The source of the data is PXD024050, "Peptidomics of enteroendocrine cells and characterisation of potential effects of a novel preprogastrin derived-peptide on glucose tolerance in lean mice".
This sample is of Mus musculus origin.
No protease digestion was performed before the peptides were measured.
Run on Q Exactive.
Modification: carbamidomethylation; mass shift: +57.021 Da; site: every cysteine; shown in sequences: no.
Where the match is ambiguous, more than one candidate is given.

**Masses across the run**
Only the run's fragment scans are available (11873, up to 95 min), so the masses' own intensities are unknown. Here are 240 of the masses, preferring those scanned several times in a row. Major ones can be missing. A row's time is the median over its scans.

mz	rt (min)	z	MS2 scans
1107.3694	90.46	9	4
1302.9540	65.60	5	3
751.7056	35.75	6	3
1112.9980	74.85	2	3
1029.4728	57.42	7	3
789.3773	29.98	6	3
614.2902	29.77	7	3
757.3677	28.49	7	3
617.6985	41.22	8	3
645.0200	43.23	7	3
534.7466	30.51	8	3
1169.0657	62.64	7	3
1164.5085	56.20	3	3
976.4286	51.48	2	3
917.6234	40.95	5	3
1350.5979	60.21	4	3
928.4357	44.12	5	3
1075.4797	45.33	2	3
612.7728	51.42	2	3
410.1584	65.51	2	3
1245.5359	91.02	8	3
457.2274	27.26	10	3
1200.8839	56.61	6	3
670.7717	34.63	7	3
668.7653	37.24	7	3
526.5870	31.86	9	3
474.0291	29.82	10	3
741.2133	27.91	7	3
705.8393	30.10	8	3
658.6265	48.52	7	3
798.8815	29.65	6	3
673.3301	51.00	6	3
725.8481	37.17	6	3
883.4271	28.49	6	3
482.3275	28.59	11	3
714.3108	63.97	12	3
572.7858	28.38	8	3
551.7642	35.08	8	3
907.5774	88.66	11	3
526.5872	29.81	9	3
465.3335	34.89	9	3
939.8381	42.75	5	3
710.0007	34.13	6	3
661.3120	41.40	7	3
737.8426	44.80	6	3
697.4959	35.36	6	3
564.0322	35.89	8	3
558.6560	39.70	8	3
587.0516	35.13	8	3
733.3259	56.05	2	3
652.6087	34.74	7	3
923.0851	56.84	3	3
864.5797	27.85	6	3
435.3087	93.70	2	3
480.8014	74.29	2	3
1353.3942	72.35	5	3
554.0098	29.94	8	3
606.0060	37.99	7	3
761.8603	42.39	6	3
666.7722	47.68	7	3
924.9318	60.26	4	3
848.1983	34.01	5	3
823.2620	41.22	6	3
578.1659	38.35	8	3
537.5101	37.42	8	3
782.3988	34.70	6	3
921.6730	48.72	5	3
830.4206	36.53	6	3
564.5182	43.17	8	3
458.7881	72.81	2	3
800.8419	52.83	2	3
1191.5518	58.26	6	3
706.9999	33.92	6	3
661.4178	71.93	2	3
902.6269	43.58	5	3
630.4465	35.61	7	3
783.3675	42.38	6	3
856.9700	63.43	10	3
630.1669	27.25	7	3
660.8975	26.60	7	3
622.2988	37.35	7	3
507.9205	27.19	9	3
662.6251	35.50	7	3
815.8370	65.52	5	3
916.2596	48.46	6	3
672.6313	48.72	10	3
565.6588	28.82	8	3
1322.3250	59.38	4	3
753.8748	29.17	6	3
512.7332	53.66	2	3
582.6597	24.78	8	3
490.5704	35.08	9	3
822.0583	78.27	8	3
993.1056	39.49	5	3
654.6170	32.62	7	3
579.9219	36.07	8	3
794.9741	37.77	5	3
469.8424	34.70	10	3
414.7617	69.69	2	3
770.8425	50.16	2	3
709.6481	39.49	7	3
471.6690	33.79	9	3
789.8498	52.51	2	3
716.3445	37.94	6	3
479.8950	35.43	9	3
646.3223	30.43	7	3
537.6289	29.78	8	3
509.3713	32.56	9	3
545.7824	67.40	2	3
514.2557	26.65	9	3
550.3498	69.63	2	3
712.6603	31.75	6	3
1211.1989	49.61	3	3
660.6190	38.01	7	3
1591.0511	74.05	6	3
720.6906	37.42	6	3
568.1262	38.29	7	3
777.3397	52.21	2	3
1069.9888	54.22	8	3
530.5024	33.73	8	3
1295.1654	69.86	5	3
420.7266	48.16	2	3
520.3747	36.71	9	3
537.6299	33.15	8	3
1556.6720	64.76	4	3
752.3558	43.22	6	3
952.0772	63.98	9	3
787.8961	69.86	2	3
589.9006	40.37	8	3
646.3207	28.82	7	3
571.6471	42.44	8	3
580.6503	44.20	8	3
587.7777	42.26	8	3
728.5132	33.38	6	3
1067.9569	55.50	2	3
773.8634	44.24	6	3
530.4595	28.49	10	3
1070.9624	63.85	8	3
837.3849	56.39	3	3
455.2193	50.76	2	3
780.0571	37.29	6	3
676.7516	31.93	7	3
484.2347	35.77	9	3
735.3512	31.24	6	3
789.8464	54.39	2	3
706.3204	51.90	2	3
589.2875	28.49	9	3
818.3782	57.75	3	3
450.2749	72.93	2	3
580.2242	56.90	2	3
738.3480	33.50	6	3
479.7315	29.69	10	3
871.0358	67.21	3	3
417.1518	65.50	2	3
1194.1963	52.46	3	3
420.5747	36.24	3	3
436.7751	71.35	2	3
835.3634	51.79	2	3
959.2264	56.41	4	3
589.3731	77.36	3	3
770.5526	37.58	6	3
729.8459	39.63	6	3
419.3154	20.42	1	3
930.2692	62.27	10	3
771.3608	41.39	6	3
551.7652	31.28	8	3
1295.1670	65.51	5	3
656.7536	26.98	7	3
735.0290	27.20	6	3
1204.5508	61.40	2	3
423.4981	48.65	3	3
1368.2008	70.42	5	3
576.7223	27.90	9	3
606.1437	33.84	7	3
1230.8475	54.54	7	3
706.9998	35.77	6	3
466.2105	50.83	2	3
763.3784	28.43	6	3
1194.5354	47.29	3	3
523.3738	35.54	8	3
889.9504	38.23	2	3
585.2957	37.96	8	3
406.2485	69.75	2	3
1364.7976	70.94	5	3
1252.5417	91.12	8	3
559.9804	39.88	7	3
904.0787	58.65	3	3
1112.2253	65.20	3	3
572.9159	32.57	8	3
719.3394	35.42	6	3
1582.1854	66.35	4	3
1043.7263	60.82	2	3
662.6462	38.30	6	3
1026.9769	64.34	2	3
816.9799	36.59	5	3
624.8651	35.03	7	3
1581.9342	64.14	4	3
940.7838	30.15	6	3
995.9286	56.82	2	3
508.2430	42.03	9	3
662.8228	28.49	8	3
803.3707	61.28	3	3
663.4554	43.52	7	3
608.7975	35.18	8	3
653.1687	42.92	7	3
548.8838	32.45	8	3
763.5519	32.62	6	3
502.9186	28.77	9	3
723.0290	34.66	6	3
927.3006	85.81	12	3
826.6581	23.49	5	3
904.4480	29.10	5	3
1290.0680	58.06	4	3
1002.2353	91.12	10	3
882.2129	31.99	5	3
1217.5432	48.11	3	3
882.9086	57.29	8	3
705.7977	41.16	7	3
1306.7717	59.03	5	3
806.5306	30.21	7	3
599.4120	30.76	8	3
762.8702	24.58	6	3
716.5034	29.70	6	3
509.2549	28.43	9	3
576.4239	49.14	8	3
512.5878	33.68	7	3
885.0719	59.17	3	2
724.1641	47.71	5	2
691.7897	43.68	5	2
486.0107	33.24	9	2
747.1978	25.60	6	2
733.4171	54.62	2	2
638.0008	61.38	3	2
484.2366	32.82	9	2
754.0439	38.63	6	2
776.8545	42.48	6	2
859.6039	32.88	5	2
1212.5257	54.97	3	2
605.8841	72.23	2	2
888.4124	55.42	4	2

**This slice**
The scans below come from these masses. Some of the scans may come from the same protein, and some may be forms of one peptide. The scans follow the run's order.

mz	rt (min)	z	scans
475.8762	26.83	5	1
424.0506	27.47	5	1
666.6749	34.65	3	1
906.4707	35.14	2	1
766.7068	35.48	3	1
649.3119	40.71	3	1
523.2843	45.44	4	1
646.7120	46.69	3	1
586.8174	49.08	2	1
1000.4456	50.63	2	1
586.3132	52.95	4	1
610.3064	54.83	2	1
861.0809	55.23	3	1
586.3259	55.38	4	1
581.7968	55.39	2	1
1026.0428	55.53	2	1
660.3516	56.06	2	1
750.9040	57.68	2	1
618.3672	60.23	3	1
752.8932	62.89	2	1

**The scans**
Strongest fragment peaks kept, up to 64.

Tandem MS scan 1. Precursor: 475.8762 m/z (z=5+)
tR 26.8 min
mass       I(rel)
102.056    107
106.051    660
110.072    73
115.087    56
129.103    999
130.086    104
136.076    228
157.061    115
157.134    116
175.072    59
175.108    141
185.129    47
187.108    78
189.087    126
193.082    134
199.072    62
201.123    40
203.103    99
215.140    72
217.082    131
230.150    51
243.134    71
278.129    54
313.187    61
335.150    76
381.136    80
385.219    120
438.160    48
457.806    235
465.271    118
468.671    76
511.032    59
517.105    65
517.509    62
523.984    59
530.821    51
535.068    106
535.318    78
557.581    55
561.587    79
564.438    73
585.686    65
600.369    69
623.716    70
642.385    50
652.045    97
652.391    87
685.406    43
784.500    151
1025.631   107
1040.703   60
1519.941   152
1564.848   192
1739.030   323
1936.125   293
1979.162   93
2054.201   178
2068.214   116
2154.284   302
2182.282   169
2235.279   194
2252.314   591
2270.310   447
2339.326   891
Suggested sequence: TTKAVVVKKIETRDGKLVSESS [very likely]
From: Keratin, type II cytoskeletal 8 (Krt8, P11679) (or a close relative)
Fragment ions: 106.05 -> y1; 193.08 -> y2; 203.10 -> b2; 600.37 -> b6; 523.98 -> b14(3+); 585.69 -> b16(3+); 2054.20 -> b19; 685.41 -> b19(3+); 2270.31 -> b21; 175.07 -> y2-H2O; 313.19 -> b3-H2O; 2252.31 -> b21-H2O; 175.11 -> a2; 102.06 -> E immonium

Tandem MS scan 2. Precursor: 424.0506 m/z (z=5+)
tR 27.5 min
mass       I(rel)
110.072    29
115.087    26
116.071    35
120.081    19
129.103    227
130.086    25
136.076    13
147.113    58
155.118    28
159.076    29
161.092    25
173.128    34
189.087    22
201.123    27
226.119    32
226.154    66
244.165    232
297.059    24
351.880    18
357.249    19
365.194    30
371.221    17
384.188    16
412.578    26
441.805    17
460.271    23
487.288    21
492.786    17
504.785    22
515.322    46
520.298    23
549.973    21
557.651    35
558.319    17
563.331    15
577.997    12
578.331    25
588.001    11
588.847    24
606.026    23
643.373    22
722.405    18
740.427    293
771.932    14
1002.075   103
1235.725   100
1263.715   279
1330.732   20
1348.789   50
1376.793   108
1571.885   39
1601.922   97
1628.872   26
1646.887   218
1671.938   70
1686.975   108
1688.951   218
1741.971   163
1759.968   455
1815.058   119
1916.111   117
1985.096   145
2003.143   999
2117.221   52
Suggested sequence: LSTKEVIRKSPHPQSALPK [near certain]
From: Myb-binding protein 1A (Mybbp1a, Q7TPV4)
Fragment ions: 147.11 -> y1; 244.17 -> y2; 357.25 -> y3; 515.32 -> y5; 643.37 -> y6; 740.43 -> y7; 1686.98 -> y15; 1815.06 -> y16; 1916.11 -> y17; 2003.14 -> y18; 1002.08 -> y18(2+); 201.12 -> b2; 1376.79 -> b12; 1601.92 -> b14; 1688.95 -> b15; 1759.97 -> b16; 129.10 -> y1-H2O; 130.09 -> y1-NH3; 226.15 -> y2-H2O; 1985.10 -> y18-H2O; 563.33 -> b10-NH3(2+); 1671.94 -> b15-NH3; 1741.97 -> b16-H2O; 173.13 -> a2; 159.08 -> internal SA; 161.09 -> internal ST-CO; 189.09 -> internal ST; 226.12 -> internal PQ; 384.19 -> internal PQSA; 110.07 -> H immonium

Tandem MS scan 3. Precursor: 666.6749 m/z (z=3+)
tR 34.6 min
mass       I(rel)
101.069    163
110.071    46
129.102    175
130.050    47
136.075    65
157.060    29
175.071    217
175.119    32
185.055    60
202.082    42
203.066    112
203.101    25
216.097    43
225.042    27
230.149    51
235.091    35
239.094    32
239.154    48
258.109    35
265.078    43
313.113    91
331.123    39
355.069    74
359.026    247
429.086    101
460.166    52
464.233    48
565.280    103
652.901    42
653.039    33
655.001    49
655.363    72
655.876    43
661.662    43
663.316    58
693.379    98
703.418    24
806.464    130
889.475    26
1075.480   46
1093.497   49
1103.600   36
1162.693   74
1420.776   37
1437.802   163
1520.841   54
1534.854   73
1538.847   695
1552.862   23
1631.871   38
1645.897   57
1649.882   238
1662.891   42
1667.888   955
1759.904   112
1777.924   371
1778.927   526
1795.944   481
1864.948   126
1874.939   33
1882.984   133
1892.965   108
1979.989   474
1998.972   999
Suggested sequence: DSQETQFRTVLKTKTTD [near certain]
From: Mucin 17, cell surface associated (Muc17, E9PWP7)
Fragment ions: 235.09 -> y2; 464.23 -> y4; 565.28 -> y5; 693.38 -> y6; 806.46 -> y7; 1437.80 -> y12; 1538.85 -> y13; 1667.89 -> y14; 1795.94 -> y15; 1882.98 -> y16; 203.07 -> b2; 331.12 -> b3; 460.17 -> b4; 1093.50 -> b9; 1662.89 -> b14; 1864.95 -> b16; 1420.78 -> y12-NH3; 1520.84 -> y13-H2O; 1649.88 -> y14-H2O; 1777.92 -> y15-H2O; 1778.93 -> y15-NH3; 889.48 -> y15-H2O(2+); 185.06 -> b2-H2O; 313.11 -> b3-H2O; 1075.48 -> b9-H2O; 175.07 -> a2; 203.10 -> internal TT; 216.10 -> internal SQ; 230.15 -> internal KT; 258.11 -> internal QE

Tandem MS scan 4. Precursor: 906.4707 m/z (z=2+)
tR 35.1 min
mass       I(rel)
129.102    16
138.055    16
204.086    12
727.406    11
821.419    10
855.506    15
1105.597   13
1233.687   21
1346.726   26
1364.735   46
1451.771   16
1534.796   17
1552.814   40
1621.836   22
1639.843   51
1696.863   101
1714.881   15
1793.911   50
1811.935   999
Suggested sequence: (ac)-SIRVTQKSYKMSTSGP [near certain]
From: Keratin, type II cytoskeletal 8 (Krt8, P11679) (or a close relative)
Fragment ions: 727.41 -> b6; 855.51 -> b7; 1105.60 -> b9; 1233.69 -> b10; 1364.74 -> b11; 1451.77 -> b12; 1552.81 -> b13; 1639.84 -> b14; 1696.86 -> b15; 1346.73 -> b11-H2O; 1534.80 -> b13-H2O; 1621.84 -> b14-H2O; 1811.94 -> p

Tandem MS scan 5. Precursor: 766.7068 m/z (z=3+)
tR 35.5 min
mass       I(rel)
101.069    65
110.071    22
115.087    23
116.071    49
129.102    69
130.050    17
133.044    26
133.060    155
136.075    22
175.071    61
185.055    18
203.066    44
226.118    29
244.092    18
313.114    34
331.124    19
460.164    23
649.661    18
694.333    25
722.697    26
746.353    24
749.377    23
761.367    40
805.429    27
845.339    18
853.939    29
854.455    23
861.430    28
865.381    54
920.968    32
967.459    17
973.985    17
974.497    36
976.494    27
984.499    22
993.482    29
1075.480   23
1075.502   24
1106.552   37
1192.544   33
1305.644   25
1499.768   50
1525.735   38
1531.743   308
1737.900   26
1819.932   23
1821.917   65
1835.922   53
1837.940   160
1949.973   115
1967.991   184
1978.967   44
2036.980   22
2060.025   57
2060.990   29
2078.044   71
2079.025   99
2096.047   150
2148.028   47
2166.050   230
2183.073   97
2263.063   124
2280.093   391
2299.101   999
Against scan 3, this peptide measures about 300.10 Da heavier. Shared peaks include scan 3's b2, b3 and b4. Moved by the same mass: scan 3's y5 to 865.38 (y8 here), y6 to 993.48 (y9 here), y7 to 1106.55 (y10 here), y12 to 1737.90 (y15 here), y14 to 1967.99 (y17 here).
Suggested sequence: DSQETQFRTVLKTKTTDGEN [very likely]
From: Mucin 17, cell surface associated (Muc17, E9PWP7)
Fragment ions: 133.06 -> y1; 865.38 -> y8; 993.48 -> y9; 1106.55 -> y10; 805.43 -> y14(2+); 1737.90 -> y15; 1967.99 -> y17; 984.50 -> y17(2+); 2096.05 -> y18; 2183.07 -> y19; 203.07 -> b2; 331.12 -> b3; 460.16 -> b4; 1192.54 -> b10; 1305.64 -> b11; 2036.98 -> b18; 2166.05 -> b19; 244.09 -> y2-H2O; 1821.92 -> y16-NH3; 1949.97 -> y17-H2O; 2078.04 -> y18-H2O; 2079.03 -> y18-NH3; 185.06 -> b2-H2O; 313.11 -> b3-H2O; 1075.48 -> b9-H2O; 2148.03 -> b19-H2O; 175.07 -> a2; 101.07 -> Q immonium

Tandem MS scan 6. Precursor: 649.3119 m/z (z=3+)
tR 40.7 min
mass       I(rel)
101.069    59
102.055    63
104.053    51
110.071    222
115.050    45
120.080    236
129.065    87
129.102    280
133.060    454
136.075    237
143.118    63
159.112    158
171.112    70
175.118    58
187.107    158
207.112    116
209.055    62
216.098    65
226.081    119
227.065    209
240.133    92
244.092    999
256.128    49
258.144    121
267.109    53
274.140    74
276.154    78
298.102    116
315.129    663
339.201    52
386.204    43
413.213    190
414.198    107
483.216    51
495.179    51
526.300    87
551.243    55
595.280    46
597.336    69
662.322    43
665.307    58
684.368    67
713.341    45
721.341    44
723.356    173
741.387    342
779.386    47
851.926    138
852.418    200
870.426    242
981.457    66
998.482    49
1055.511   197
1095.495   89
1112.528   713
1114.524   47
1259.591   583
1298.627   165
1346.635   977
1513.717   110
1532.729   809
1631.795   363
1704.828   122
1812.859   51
Suggested sequence: DQAVSVSFGGQEGSALHEK [near certain]
From: Alpha-defensin 22 (Defa22, Q8C1N8) (or a close relative)
Fragment ions: 276.15 -> y2; 413.21 -> y3; 207.11 -> y3(2+); 526.30 -> y4; 597.34 -> y5; 684.37 -> y6; 741.39 -> y7; 870.43 -> y8; 998.48 -> y9; 1055.51 -> y10; 1112.53 -> y11; 1259.59 -> y12; 1346.64 -> y13; 723.36 -> y14(2+); 1532.73 -> y15; 1631.80 -> y16; 851.93 -> y17(2+); 244.09 -> b2; 315.13 -> b3; 414.20 -> b4; 129.10 -> y1-H2O; 258.14 -> y2-H2O; 852.42 -> y8-H2O; 981.46 -> y9-NH3; 1095.50 -> y11-NH3; 665.31 -> y13-NH3(2+); 1812.86 -> y18-H2O; 226.08 -> b2-H2O; 227.07 -> b2-NH3; 298.10 -> b3-NH3; 483.22 -> b5-H2O; 216.10 -> a2; 386.20 -> a4; 115.05 -> internal GG; 143.12 -> internal AV-CO; 159.11 -> internal VS-CO; 171.11 -> internal AV; 187.11 -> internal VS; 256.13 -> internal SVS-H2O; 267.11 -> internal HE; 274.14 -> internal SVS; 101.07 -> Q immonium; 102.06 -> E immonium; 110.07 -> H immonium; 120.08 -> F immonium

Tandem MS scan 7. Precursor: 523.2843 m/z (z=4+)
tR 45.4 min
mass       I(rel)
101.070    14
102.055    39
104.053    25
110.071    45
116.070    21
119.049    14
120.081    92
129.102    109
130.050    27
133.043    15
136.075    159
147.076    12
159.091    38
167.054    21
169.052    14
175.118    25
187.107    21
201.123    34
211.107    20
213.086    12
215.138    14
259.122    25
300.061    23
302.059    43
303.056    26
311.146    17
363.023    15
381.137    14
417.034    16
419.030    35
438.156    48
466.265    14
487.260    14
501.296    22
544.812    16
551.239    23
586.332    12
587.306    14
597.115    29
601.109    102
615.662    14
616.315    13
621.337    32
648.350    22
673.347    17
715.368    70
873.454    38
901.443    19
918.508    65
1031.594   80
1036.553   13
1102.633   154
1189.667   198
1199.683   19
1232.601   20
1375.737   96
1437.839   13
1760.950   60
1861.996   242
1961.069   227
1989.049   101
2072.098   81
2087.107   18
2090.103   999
Suggested sequence: (ac)-SVSRKDWSALSSLARQRT [very likely]
From: Ladinin-1 (Lad1, P57016)
Fragment ions: 918.51 -> y8; 1031.59 -> y9; 1102.63 -> y10; 1189.67 -> y11; 1375.74 -> y12; 1862.00 -> y16; 621.34 -> y16(3+); 1961.07 -> y17; 130.05 -> b1; 715.37 -> b6; 901.44 -> b7; 487.26 -> b13(3+); 586.33 -> y11-H2O(2+); 211.11 -> b2-H2O; 102.06 -> a1; 201.12 -> a2; 873.45 -> a7; 2090.10 -> p; 101.07 -> Q immonium; 159.09 -> W immonium

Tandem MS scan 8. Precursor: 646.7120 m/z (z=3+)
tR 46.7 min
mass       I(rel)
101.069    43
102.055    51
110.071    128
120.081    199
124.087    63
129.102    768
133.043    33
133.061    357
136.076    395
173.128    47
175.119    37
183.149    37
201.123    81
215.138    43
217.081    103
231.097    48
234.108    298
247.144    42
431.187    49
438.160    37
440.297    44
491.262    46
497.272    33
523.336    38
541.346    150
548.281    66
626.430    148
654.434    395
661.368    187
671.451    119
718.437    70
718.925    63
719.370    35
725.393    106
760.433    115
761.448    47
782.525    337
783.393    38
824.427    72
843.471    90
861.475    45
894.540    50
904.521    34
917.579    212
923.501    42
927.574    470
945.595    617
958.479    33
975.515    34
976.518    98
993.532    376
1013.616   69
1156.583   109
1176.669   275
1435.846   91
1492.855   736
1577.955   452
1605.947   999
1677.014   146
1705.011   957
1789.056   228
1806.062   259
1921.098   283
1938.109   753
Suggested sequence: RGILTLKYPIEHGIITN [near certain]
From: Actin, alpha cardiac muscle 1 (Actc1, P68033) (or a close relative)
Fragment ions: 133.06 -> y1; 234.11 -> y2; 783.39 -> y7; 993.53 -> y9; 497.27 -> y9(2+); 1156.58 -> y10; 440.30 -> b4; 541.35 -> b5; 654.43 -> b6; 782.53 -> b7; 945.60 -> b8; 1705.01 -> b15; 1806.06 -> b16; 217.08 -> y2-NH3; 975.52 -> y9-H2O; 976.52 -> y9-NH3; 523.34 -> b5-H2O; 927.57 -> b8-H2O; 894.54 -> b16-H2O(2+); 626.43 -> a6; 1677.01 -> a15; 1938.11 -> p; 215.14 -> internal LT; 102.06 -> E immonium; 110.07 -> H immonium; 136.08 -> Y immonium

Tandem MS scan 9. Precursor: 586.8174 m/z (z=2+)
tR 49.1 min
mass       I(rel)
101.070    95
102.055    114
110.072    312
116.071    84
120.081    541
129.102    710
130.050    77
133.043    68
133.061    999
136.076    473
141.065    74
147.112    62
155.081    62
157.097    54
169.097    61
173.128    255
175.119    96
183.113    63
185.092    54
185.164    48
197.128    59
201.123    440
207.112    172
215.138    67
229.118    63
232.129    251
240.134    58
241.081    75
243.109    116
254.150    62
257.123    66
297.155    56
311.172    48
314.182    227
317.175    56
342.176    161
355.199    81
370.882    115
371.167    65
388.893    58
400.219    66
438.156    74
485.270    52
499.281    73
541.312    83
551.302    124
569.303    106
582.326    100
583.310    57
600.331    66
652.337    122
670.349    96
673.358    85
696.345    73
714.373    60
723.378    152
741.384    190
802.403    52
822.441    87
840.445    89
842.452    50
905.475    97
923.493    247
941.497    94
Suggested sequence: GGAGVGGITAVTVN [near certain]
From: Keratin, type II cytoskeletal 8 (Krt8, P11679) (or a close relative)
Fragment ions: 133.06 -> y1; 232.13 -> y2; 243.11 -> b4; 342.18 -> b5; 569.30 -> b8; 670.35 -> b9; 741.38 -> b10; 840.45 -> b11; 941.50 -> b12; 485.27 -> y5-H2O; 551.30 -> b8-H2O; 652.34 -> b9-H2O; 723.38 -> b10-H2O; 822.44 -> b11-H2O; 923.49 -> b12-H2O; 314.18 -> a5

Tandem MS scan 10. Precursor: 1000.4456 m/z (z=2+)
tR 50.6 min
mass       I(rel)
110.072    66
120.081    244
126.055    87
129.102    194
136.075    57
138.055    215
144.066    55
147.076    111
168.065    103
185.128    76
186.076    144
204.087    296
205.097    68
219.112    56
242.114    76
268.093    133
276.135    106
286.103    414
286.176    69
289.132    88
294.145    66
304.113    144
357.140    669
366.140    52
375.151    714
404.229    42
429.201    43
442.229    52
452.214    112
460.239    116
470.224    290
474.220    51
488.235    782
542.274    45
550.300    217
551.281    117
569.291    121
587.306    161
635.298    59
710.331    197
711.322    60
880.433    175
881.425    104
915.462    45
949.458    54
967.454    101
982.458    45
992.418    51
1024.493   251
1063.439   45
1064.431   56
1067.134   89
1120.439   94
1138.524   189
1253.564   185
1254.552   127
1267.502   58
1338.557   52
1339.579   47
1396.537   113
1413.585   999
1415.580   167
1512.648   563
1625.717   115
Suggested sequence: DSTALVCDNGSGLCKAGFAG [near certain]
From: Actin, aortic smooth muscle (Acta2, P62737)
Fragment ions: 147.08 -> y2; 294.15 -> y3; 550.30 -> y6; 710.33 -> y7; 880.43 -> y9; 967.45 -> y10; 1024.49 -> y11; 1138.52 -> y12; 1253.56 -> y13; 1413.59 -> y14; 1512.65 -> y15; 1625.72 -> y16; 304.11 -> b3; 375.15 -> b4; 488.24 -> b5; 587.31 -> b6; 1120.44 -> b11; 276.14 -> y3-H2O; 949.46 -> y10-H2O; 1396.54 -> y14-NH3; 286.10 -> b3-H2O; 357.14 -> b4-H2O; 470.22 -> b5-H2O; 569.29 -> b6-H2O; 460.24 -> a5; 185.13 -> internal AL; 205.10 -> internal GF; 219.11 -> internal FA; 286.18 -> internal TAL; 289.13 -> internal CK; 404.23 -> internal KAGF; 120.08 -> F immonium

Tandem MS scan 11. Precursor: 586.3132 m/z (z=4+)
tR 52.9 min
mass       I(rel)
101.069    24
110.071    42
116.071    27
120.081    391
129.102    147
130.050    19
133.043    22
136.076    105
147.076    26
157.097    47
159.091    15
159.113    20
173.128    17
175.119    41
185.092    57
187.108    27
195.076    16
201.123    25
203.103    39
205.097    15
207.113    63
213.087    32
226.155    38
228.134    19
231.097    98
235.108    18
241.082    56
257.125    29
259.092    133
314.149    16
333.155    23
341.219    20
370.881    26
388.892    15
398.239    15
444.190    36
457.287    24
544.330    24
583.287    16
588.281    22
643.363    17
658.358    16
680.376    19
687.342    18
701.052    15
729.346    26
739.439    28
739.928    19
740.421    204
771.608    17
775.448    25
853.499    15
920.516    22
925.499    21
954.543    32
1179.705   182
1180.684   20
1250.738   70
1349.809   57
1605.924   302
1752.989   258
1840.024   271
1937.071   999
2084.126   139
Suggested sequence: EEFPSFGAQVAPKTLPWGPKR [near certain]
From: Vigilin (Hdlbp, Q8VDJ3)
Fragment ions: 175.12 -> y1; 457.29 -> y4; 643.36 -> y5; 740.42 -> y6; 853.50 -> y7; 954.54 -> y8; 1179.71 -> y10; 1250.74 -> y11; 1349.81 -> y12; 739.44 -> y13(2+); 1605.92 -> y15; 1752.99 -> y16; 1840.02 -> y17; 920.52 -> y17(2+); 1937.07 -> y18; 2084.13 -> y19; 259.09 -> b2; 241.08 -> b2-H2O; 231.10 -> a2; 157.10 -> internal PS-CO; 185.09 -> internal PS; 205.10 -> internal FG; 207.11 -> internal SF-CO; 226.16 -> internal PK; 228.13 -> internal QV; 235.11 -> internal SF; 257.13 -> internal GAQ; 398.24 -> internal APKT; 588.28 -> internal PSFGAQ; 101.07 -> Q immonium; 120.08 -> F immonium; 159.09 -> W immonium

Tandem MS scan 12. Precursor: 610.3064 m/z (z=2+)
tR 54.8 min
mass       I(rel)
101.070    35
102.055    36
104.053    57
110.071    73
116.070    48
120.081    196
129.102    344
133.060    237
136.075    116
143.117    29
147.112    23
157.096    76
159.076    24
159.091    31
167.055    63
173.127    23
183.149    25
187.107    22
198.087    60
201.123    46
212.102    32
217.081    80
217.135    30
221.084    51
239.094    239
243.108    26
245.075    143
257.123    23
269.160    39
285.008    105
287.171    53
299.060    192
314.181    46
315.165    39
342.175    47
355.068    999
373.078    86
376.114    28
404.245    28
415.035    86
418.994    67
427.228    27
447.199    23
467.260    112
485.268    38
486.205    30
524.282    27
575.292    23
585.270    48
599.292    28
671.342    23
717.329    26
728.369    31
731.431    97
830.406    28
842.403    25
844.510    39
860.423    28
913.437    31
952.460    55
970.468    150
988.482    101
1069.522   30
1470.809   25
Suggested sequence: GTGVGLGGFGGAGVGG [very likely]
From: Keratin, type II cytoskeletal 8 (Krt8, P11679) (or a close relative)
Fragment ions: 133.06 -> y2; 159.08 -> b2; 315.17 -> b4; 485.27 -> b6; 860.42 -> b11; 988.48 -> b13; 198.09 -> b3-H2O; 467.26 -> b6-H2O; 524.28 -> b7-H2O; 728.37 -> b9-H2O; 970.47 -> b13-H2O; 287.17 -> a4; 243.11 -> internal GGAG; 120.08 -> F immonium

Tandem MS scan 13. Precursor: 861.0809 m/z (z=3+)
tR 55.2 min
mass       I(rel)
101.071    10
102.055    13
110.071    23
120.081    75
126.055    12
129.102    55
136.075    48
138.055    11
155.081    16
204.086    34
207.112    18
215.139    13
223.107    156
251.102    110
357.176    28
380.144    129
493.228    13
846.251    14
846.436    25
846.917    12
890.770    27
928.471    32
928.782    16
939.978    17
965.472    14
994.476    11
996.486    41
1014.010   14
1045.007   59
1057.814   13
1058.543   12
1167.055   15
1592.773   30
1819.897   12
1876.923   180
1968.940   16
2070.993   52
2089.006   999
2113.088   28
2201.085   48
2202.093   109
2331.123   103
Suggested sequence: SYELPDGQVITIGNERFRCPET [very likely]
From: Actin, alpha cardiac muscle 1 (Actc1, P68033) (or a close relative)
Fragment ions: 965.47 -> y7; 1592.77 -> y13; 846.44 -> y14(2+); 1819.90 -> y15; 1876.92 -> y16; 996.49 -> y17(2+); 2089.01 -> y18; 1045.01 -> y18(2+); 2202.09 -> y19; 2331.12 -> y20; 251.10 -> b2; 380.14 -> b3; 493.23 -> b4; 1167.06 -> b20(2+); 102.06 -> y1-H2O; 2070.99 -> y18-H2O; 223.11 -> a2; 215.14 -> internal IT; 101.07 -> Q immonium; 120.08 -> F immonium; 136.08 -> Y immonium

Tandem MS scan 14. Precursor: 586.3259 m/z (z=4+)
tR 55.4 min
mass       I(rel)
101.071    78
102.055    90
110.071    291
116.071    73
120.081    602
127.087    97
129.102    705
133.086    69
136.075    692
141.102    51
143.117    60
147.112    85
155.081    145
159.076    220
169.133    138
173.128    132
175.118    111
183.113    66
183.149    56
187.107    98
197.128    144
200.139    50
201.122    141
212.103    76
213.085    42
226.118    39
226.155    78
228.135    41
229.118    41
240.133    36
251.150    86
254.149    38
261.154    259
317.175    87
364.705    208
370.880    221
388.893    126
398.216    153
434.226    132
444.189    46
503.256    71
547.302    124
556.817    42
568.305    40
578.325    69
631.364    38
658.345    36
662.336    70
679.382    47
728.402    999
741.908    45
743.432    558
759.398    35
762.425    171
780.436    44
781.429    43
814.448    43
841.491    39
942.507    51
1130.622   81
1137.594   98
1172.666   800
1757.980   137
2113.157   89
Suggested sequence: ASASSTNLKDVLSNLIPKEQAR [very likely]
From: Citrate synthase, mitochondrial (Cs, Q9CZU6)
Fragment ions: 175.12 -> y1; 503.26 -> y4; 728.40 -> y6; 364.71 -> y6(2+); 841.49 -> y7; 578.33 -> y10(2+); 741.91 -> y13(2+); 2113.16 -> y19; 159.08 -> b2; 212.10 -> b3-H2O; 781.43 -> p(3+); 101.07 -> Q immonium; 102.06 -> E immonium

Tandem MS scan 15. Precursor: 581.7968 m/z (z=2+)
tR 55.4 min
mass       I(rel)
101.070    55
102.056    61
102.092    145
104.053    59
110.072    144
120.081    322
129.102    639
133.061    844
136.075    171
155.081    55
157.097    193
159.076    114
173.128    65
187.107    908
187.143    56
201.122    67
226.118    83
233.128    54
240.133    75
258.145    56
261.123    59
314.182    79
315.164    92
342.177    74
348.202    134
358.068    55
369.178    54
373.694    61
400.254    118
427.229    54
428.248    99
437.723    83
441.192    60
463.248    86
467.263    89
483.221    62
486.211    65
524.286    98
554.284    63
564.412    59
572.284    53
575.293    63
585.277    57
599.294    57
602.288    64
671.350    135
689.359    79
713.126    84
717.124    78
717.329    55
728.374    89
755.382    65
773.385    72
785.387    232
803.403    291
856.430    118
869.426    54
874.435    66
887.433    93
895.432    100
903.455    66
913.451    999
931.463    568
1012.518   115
Against scan 12, this peptide measures about 57.02 Da lighter. Recurring here: scan 12's y2. Shifted by that mass: that scan's b4 to 258.15 (b3 here), b6 to 428.25 (b5 here), b11 to 803.40 (b10 here), b13 to 931.46 (b12 here).
Suggested sequence: TGVGLGGFGGAGVGG [near certain]
From: Keratin, type II cytoskeletal 8 (Krt8, P11679) (or a close relative)
Fragment ions: 133.06 -> y2; 159.08 -> b2; 258.15 -> b3; 315.16 -> b4; 428.25 -> b5; 689.36 -> b8; 803.40 -> b10; 874.44 -> b11; 931.46 -> b12; 240.13 -> b3-H2O; 467.26 -> b6-H2O; 524.29 -> b7-H2O; 671.35 -> b8-H2O; 728.37 -> b9-H2O; 785.39 -> b10-H2O; 856.43 -> b11-H2O; 913.45 -> b12-H2O; 1012.52 -> b13-H2O; 400.25 -> a5; 129.10 -> internal GV-CO; 157.10 -> internal GV; 120.08 -> F immonium

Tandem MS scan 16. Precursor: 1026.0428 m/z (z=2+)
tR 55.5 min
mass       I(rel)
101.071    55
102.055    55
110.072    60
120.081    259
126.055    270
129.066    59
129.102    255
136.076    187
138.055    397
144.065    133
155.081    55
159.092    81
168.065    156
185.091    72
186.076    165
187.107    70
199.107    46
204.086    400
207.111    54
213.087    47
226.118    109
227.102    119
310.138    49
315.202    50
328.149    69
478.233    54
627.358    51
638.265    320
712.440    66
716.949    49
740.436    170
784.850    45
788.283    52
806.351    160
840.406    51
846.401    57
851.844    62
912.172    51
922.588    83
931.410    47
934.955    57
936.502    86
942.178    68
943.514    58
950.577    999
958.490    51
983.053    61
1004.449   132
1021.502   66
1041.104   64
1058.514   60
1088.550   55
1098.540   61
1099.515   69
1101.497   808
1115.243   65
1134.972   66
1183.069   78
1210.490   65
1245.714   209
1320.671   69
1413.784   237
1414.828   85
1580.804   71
Suggested sequence: TAGIQRIPLPPTPAPETYE [very likely]
From: KH domain-containing, RNA-binding, signal transduction-associated protein 1 (Khdrbs1, Q60749)
Fragment ions: 638.27 -> y5; 806.35 -> y7; 1004.45 -> y9; 1101.50 -> y10; 1580.80 -> y14; 627.36 -> b6; 740.44 -> b7; 950.58 -> b9; 1245.71 -> b12; 1413.78 -> b14; 155.08 -> b2-H2O; 943.51 -> b18-H2O(2+); 712.44 -> a7; 310.14 -> internal PET-H2O; 328.15 -> internal PET; 101.07 -> Q immonium; 102.06 -> E immonium; 136.08 -> Y immonium

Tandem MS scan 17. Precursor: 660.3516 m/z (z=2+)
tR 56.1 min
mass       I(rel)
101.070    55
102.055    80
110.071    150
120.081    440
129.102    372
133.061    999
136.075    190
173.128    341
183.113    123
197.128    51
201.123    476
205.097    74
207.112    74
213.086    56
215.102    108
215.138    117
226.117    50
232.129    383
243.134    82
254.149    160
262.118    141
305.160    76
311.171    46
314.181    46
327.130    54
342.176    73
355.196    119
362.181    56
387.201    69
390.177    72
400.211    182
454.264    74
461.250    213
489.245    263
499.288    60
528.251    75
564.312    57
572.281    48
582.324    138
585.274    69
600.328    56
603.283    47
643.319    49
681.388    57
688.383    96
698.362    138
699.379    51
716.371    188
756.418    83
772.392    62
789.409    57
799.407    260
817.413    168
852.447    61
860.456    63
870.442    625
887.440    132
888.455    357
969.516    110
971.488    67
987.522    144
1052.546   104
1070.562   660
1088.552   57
Compared with scan 9, the neutral mass is about 147.07 Da heavier. Shared peaks include that scan's y1 and y2. Moved by the same mass: that scan's b4 to 390.18 (b5 here), b5 to 489.25 (b6 here), b8 to 716.37 (b9 here), b9 to 817.41 (b10 here), b10 to 888.46 (b11 here).
Suggested sequence: FGGAGVGGITAVTVN [near certain]
From: Keratin, type II cytoskeletal 8 (Krt8, P11679) (or a close relative)
Fragment ions: 133.06 -> y1; 232.13 -> y2; 205.10 -> b2; 262.12 -> b3; 390.18 -> b5; 489.25 -> b6; 603.28 -> b8; 716.37 -> b9; 817.41 -> b10; 888.46 -> b11; 987.52 -> b12; 215.10 -> y2-NH3; 756.42 -> y8-H2O; 528.25 -> b7-H2O; 585.27 -> b8-H2O; 698.36 -> b9-H2O; 799.41 -> b10-H2O; 870.44 -> b11-H2O; 969.52 -> b12-H2O; 1070.56 -> b13-H2O; 362.18 -> a5; 461.25 -> a6; 860.46 -> a11; 173.13 -> internal VT-CO; 183.11 -> internal VT-H2O; 197.13 -> internal IT-H2O; 201.12 -> internal VT; 215.14 -> internal IT; 120.08 -> F immonium

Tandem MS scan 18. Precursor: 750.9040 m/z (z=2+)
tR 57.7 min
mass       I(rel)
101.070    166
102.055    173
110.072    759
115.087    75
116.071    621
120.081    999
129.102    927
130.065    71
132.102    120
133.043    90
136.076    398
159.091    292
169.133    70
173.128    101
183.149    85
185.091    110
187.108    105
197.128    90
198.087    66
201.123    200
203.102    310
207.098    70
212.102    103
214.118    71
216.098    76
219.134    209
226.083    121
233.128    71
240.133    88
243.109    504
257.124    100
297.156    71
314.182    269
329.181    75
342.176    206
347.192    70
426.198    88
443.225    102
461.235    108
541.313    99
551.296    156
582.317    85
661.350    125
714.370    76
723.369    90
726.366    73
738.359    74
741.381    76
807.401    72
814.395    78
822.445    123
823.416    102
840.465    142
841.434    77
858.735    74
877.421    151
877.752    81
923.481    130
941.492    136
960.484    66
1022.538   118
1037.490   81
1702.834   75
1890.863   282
Compared with scan 9, the neutral mass is about 328.17 Da heavier. Recurring here: that scan's b4, b5 and b10. Shifted by that mass: scan 9's y1 to 461.24 (y4 here).
Suggested sequence: GGAGVGGITAVTVNQSL [near certain]
From: Keratin, type II cytoskeletal 8 (Krt8, P11679) (or a close relative)
Fragment ions: 132.10 -> y1; 219.13 -> y2; 347.19 -> y3; 461.24 -> y4; 661.35 -> y6; 243.11 -> b4; 342.18 -> b5; 741.38 -> b10; 201.12 -> y2-H2O; 329.18 -> y3-H2O; 443.23 -> y4-H2O; 551.30 -> b8-H2O; 822.45 -> b11-H2O; 314.18 -> a5; 214.12 -> internal GVG; 101.07 -> Q immonium

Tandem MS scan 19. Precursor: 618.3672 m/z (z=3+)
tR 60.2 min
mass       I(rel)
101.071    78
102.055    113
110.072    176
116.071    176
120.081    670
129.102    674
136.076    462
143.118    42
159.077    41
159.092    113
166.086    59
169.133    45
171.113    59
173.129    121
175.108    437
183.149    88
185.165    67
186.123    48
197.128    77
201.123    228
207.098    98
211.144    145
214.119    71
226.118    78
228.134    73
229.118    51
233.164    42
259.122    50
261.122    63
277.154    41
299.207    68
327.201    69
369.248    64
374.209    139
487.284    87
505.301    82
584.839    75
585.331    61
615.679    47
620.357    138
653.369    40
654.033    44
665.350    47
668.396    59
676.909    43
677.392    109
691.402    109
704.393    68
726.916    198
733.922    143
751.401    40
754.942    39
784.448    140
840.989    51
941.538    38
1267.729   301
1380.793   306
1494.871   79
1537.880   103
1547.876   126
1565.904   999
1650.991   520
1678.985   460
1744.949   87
Suggested sequence: SLLDRKEVLGGVIAGGLVG [very likely]
From: Syndecan-1 (Sdc1, P18828)
Fragment ions: 175.11 -> y2; 201.12 -> b2; 585.33 -> b5; 941.54 -> b8; 584.84 -> b11(2+); 1267.73 -> b12; 754.94 -> b15(2+); 1565.90 -> b16; 1678.99 -> b17; 327.20 -> y4-H2O; 1547.88 -> b16-H2O; 173.13 -> a2; 1650.99 -> a17; 214.12 -> internal GGV; 228.13 -> internal LGG; 102.06 -> E immonium

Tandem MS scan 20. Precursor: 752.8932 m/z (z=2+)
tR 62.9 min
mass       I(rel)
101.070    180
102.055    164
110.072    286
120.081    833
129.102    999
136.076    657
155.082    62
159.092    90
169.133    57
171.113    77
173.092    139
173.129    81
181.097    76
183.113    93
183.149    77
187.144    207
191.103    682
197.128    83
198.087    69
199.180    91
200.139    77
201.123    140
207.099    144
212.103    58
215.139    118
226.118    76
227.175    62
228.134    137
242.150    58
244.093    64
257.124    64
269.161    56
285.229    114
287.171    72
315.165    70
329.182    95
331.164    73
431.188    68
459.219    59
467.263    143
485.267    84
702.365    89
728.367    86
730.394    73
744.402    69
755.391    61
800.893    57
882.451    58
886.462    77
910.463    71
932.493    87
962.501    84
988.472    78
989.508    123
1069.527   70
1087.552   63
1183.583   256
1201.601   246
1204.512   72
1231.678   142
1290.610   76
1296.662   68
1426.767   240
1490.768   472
Relative to scan 12, this peptide measures about 285.17 Da heavier. The peaks in common include scan 12's b4, b6 and b13.
Suggested sequence: GTGVGLGGFGGAGVGGITA [very likely]
From: Keratin, type II cytoskeletal 8 (Krt8, P11679) (or a close relative)
Fragment ions: 191.10 -> y2; 702.37 -> y9; 315.17 -> b4; 485.27 -> b6; 988.47 -> b13; 1087.55 -> b14; 1201.60 -> b16; 173.09 -> y2-H2O; 198.09 -> b3-H2O; 467.26 -> b6-H2O; 728.37 -> b9-H2O; 1069.53 -> b14-H2O; 1183.58 -> b16-H2O; 1296.66 -> b17-H2O; 287.17 -> a4; 228.13 -> internal GLG; 329.18 -> internal GGIT; 120.08 -> F immonium

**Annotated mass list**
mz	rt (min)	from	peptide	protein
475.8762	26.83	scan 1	TTKAVVVKKIETRDGKLVSESS	Krt8 (or a close relative)
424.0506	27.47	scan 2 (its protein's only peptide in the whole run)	LSTKEVIRKSPHPQSALPK	Mybbp1a (rests on one peptide)
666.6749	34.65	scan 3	DSQETQFRTVLKTKTTD	Muc17
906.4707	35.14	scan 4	(ac)-SIRVTQKSYKMSTSGP	Krt8 (or a close relative)
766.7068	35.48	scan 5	DSQETQFRTVLKTKTTDGEN	Muc17
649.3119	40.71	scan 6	DQAVSVSFGGQEGSALHEK	Defa22 (or a close relative)
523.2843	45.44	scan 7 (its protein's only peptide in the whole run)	(ac)-SVSRKDWSALSSLARQRT	Lad1 (rests on one peptide)
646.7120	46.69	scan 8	RGILTLKYPIEHGIITN	Actc1 (or a close relative)
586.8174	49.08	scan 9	GGAGVGGITAVTVN	Krt8 (or a close relative)
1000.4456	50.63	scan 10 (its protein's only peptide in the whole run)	DSTALVCDNGSGLCKAGFAG	Acta2 (rests on one peptide)
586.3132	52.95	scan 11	EEFPSFGAQVAPKTLPWGPKR	Hdlbp
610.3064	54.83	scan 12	GTGVGLGGFGGAGVGG	Krt8 (or a close relative)
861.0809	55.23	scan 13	SYELPDGQVITIGNERFRCPET	Actc1 (or a close relative)
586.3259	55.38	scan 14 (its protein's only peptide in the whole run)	ASASSTNLKDVLSNLIPKEQAR	Cs (rests on one peptide)
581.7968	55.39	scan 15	TGVGLGGFGGAGVGG	Krt8 (or a close relative)
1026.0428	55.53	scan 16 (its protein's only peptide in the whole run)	TAGIQRIPLPPTPAPETYE	Khdrbs1 (rests on one peptide)
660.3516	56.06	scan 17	FGGAGVGGITAVTVN	Krt8 (or a close relative)
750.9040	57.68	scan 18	GGAGVGGITAVTVNQSL	Krt8 (or a close relative)
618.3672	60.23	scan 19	SLLDRKEVLGGVIAGGLVG	Sdc1
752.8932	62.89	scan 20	GTGVGLGGFGGAGVGGITA	Krt8 (or a close relative)

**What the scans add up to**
- Scans 1, 4, 9, 12, 15, 17, 18 and 20: 8 peptides of Keratin, type II cytoskeletal 8 (Krt8, P11679). These scans cover residues 2-17, 53-78 and 464-485 of its 490 residues.
- Scans 3 and 5: 2 peptides of Mucin 17, cell surface associated (Muc17, E9PWP7). These scans cover residues 50-69 of its 4499 residues.
- Scans 8 and 13: 2 peptides of Actin, alpha cardiac muscle 1 (Actc1, P68033). These scans cover residues 64-80 and 241-262 of its 377 residues. Each could also come from a close relative.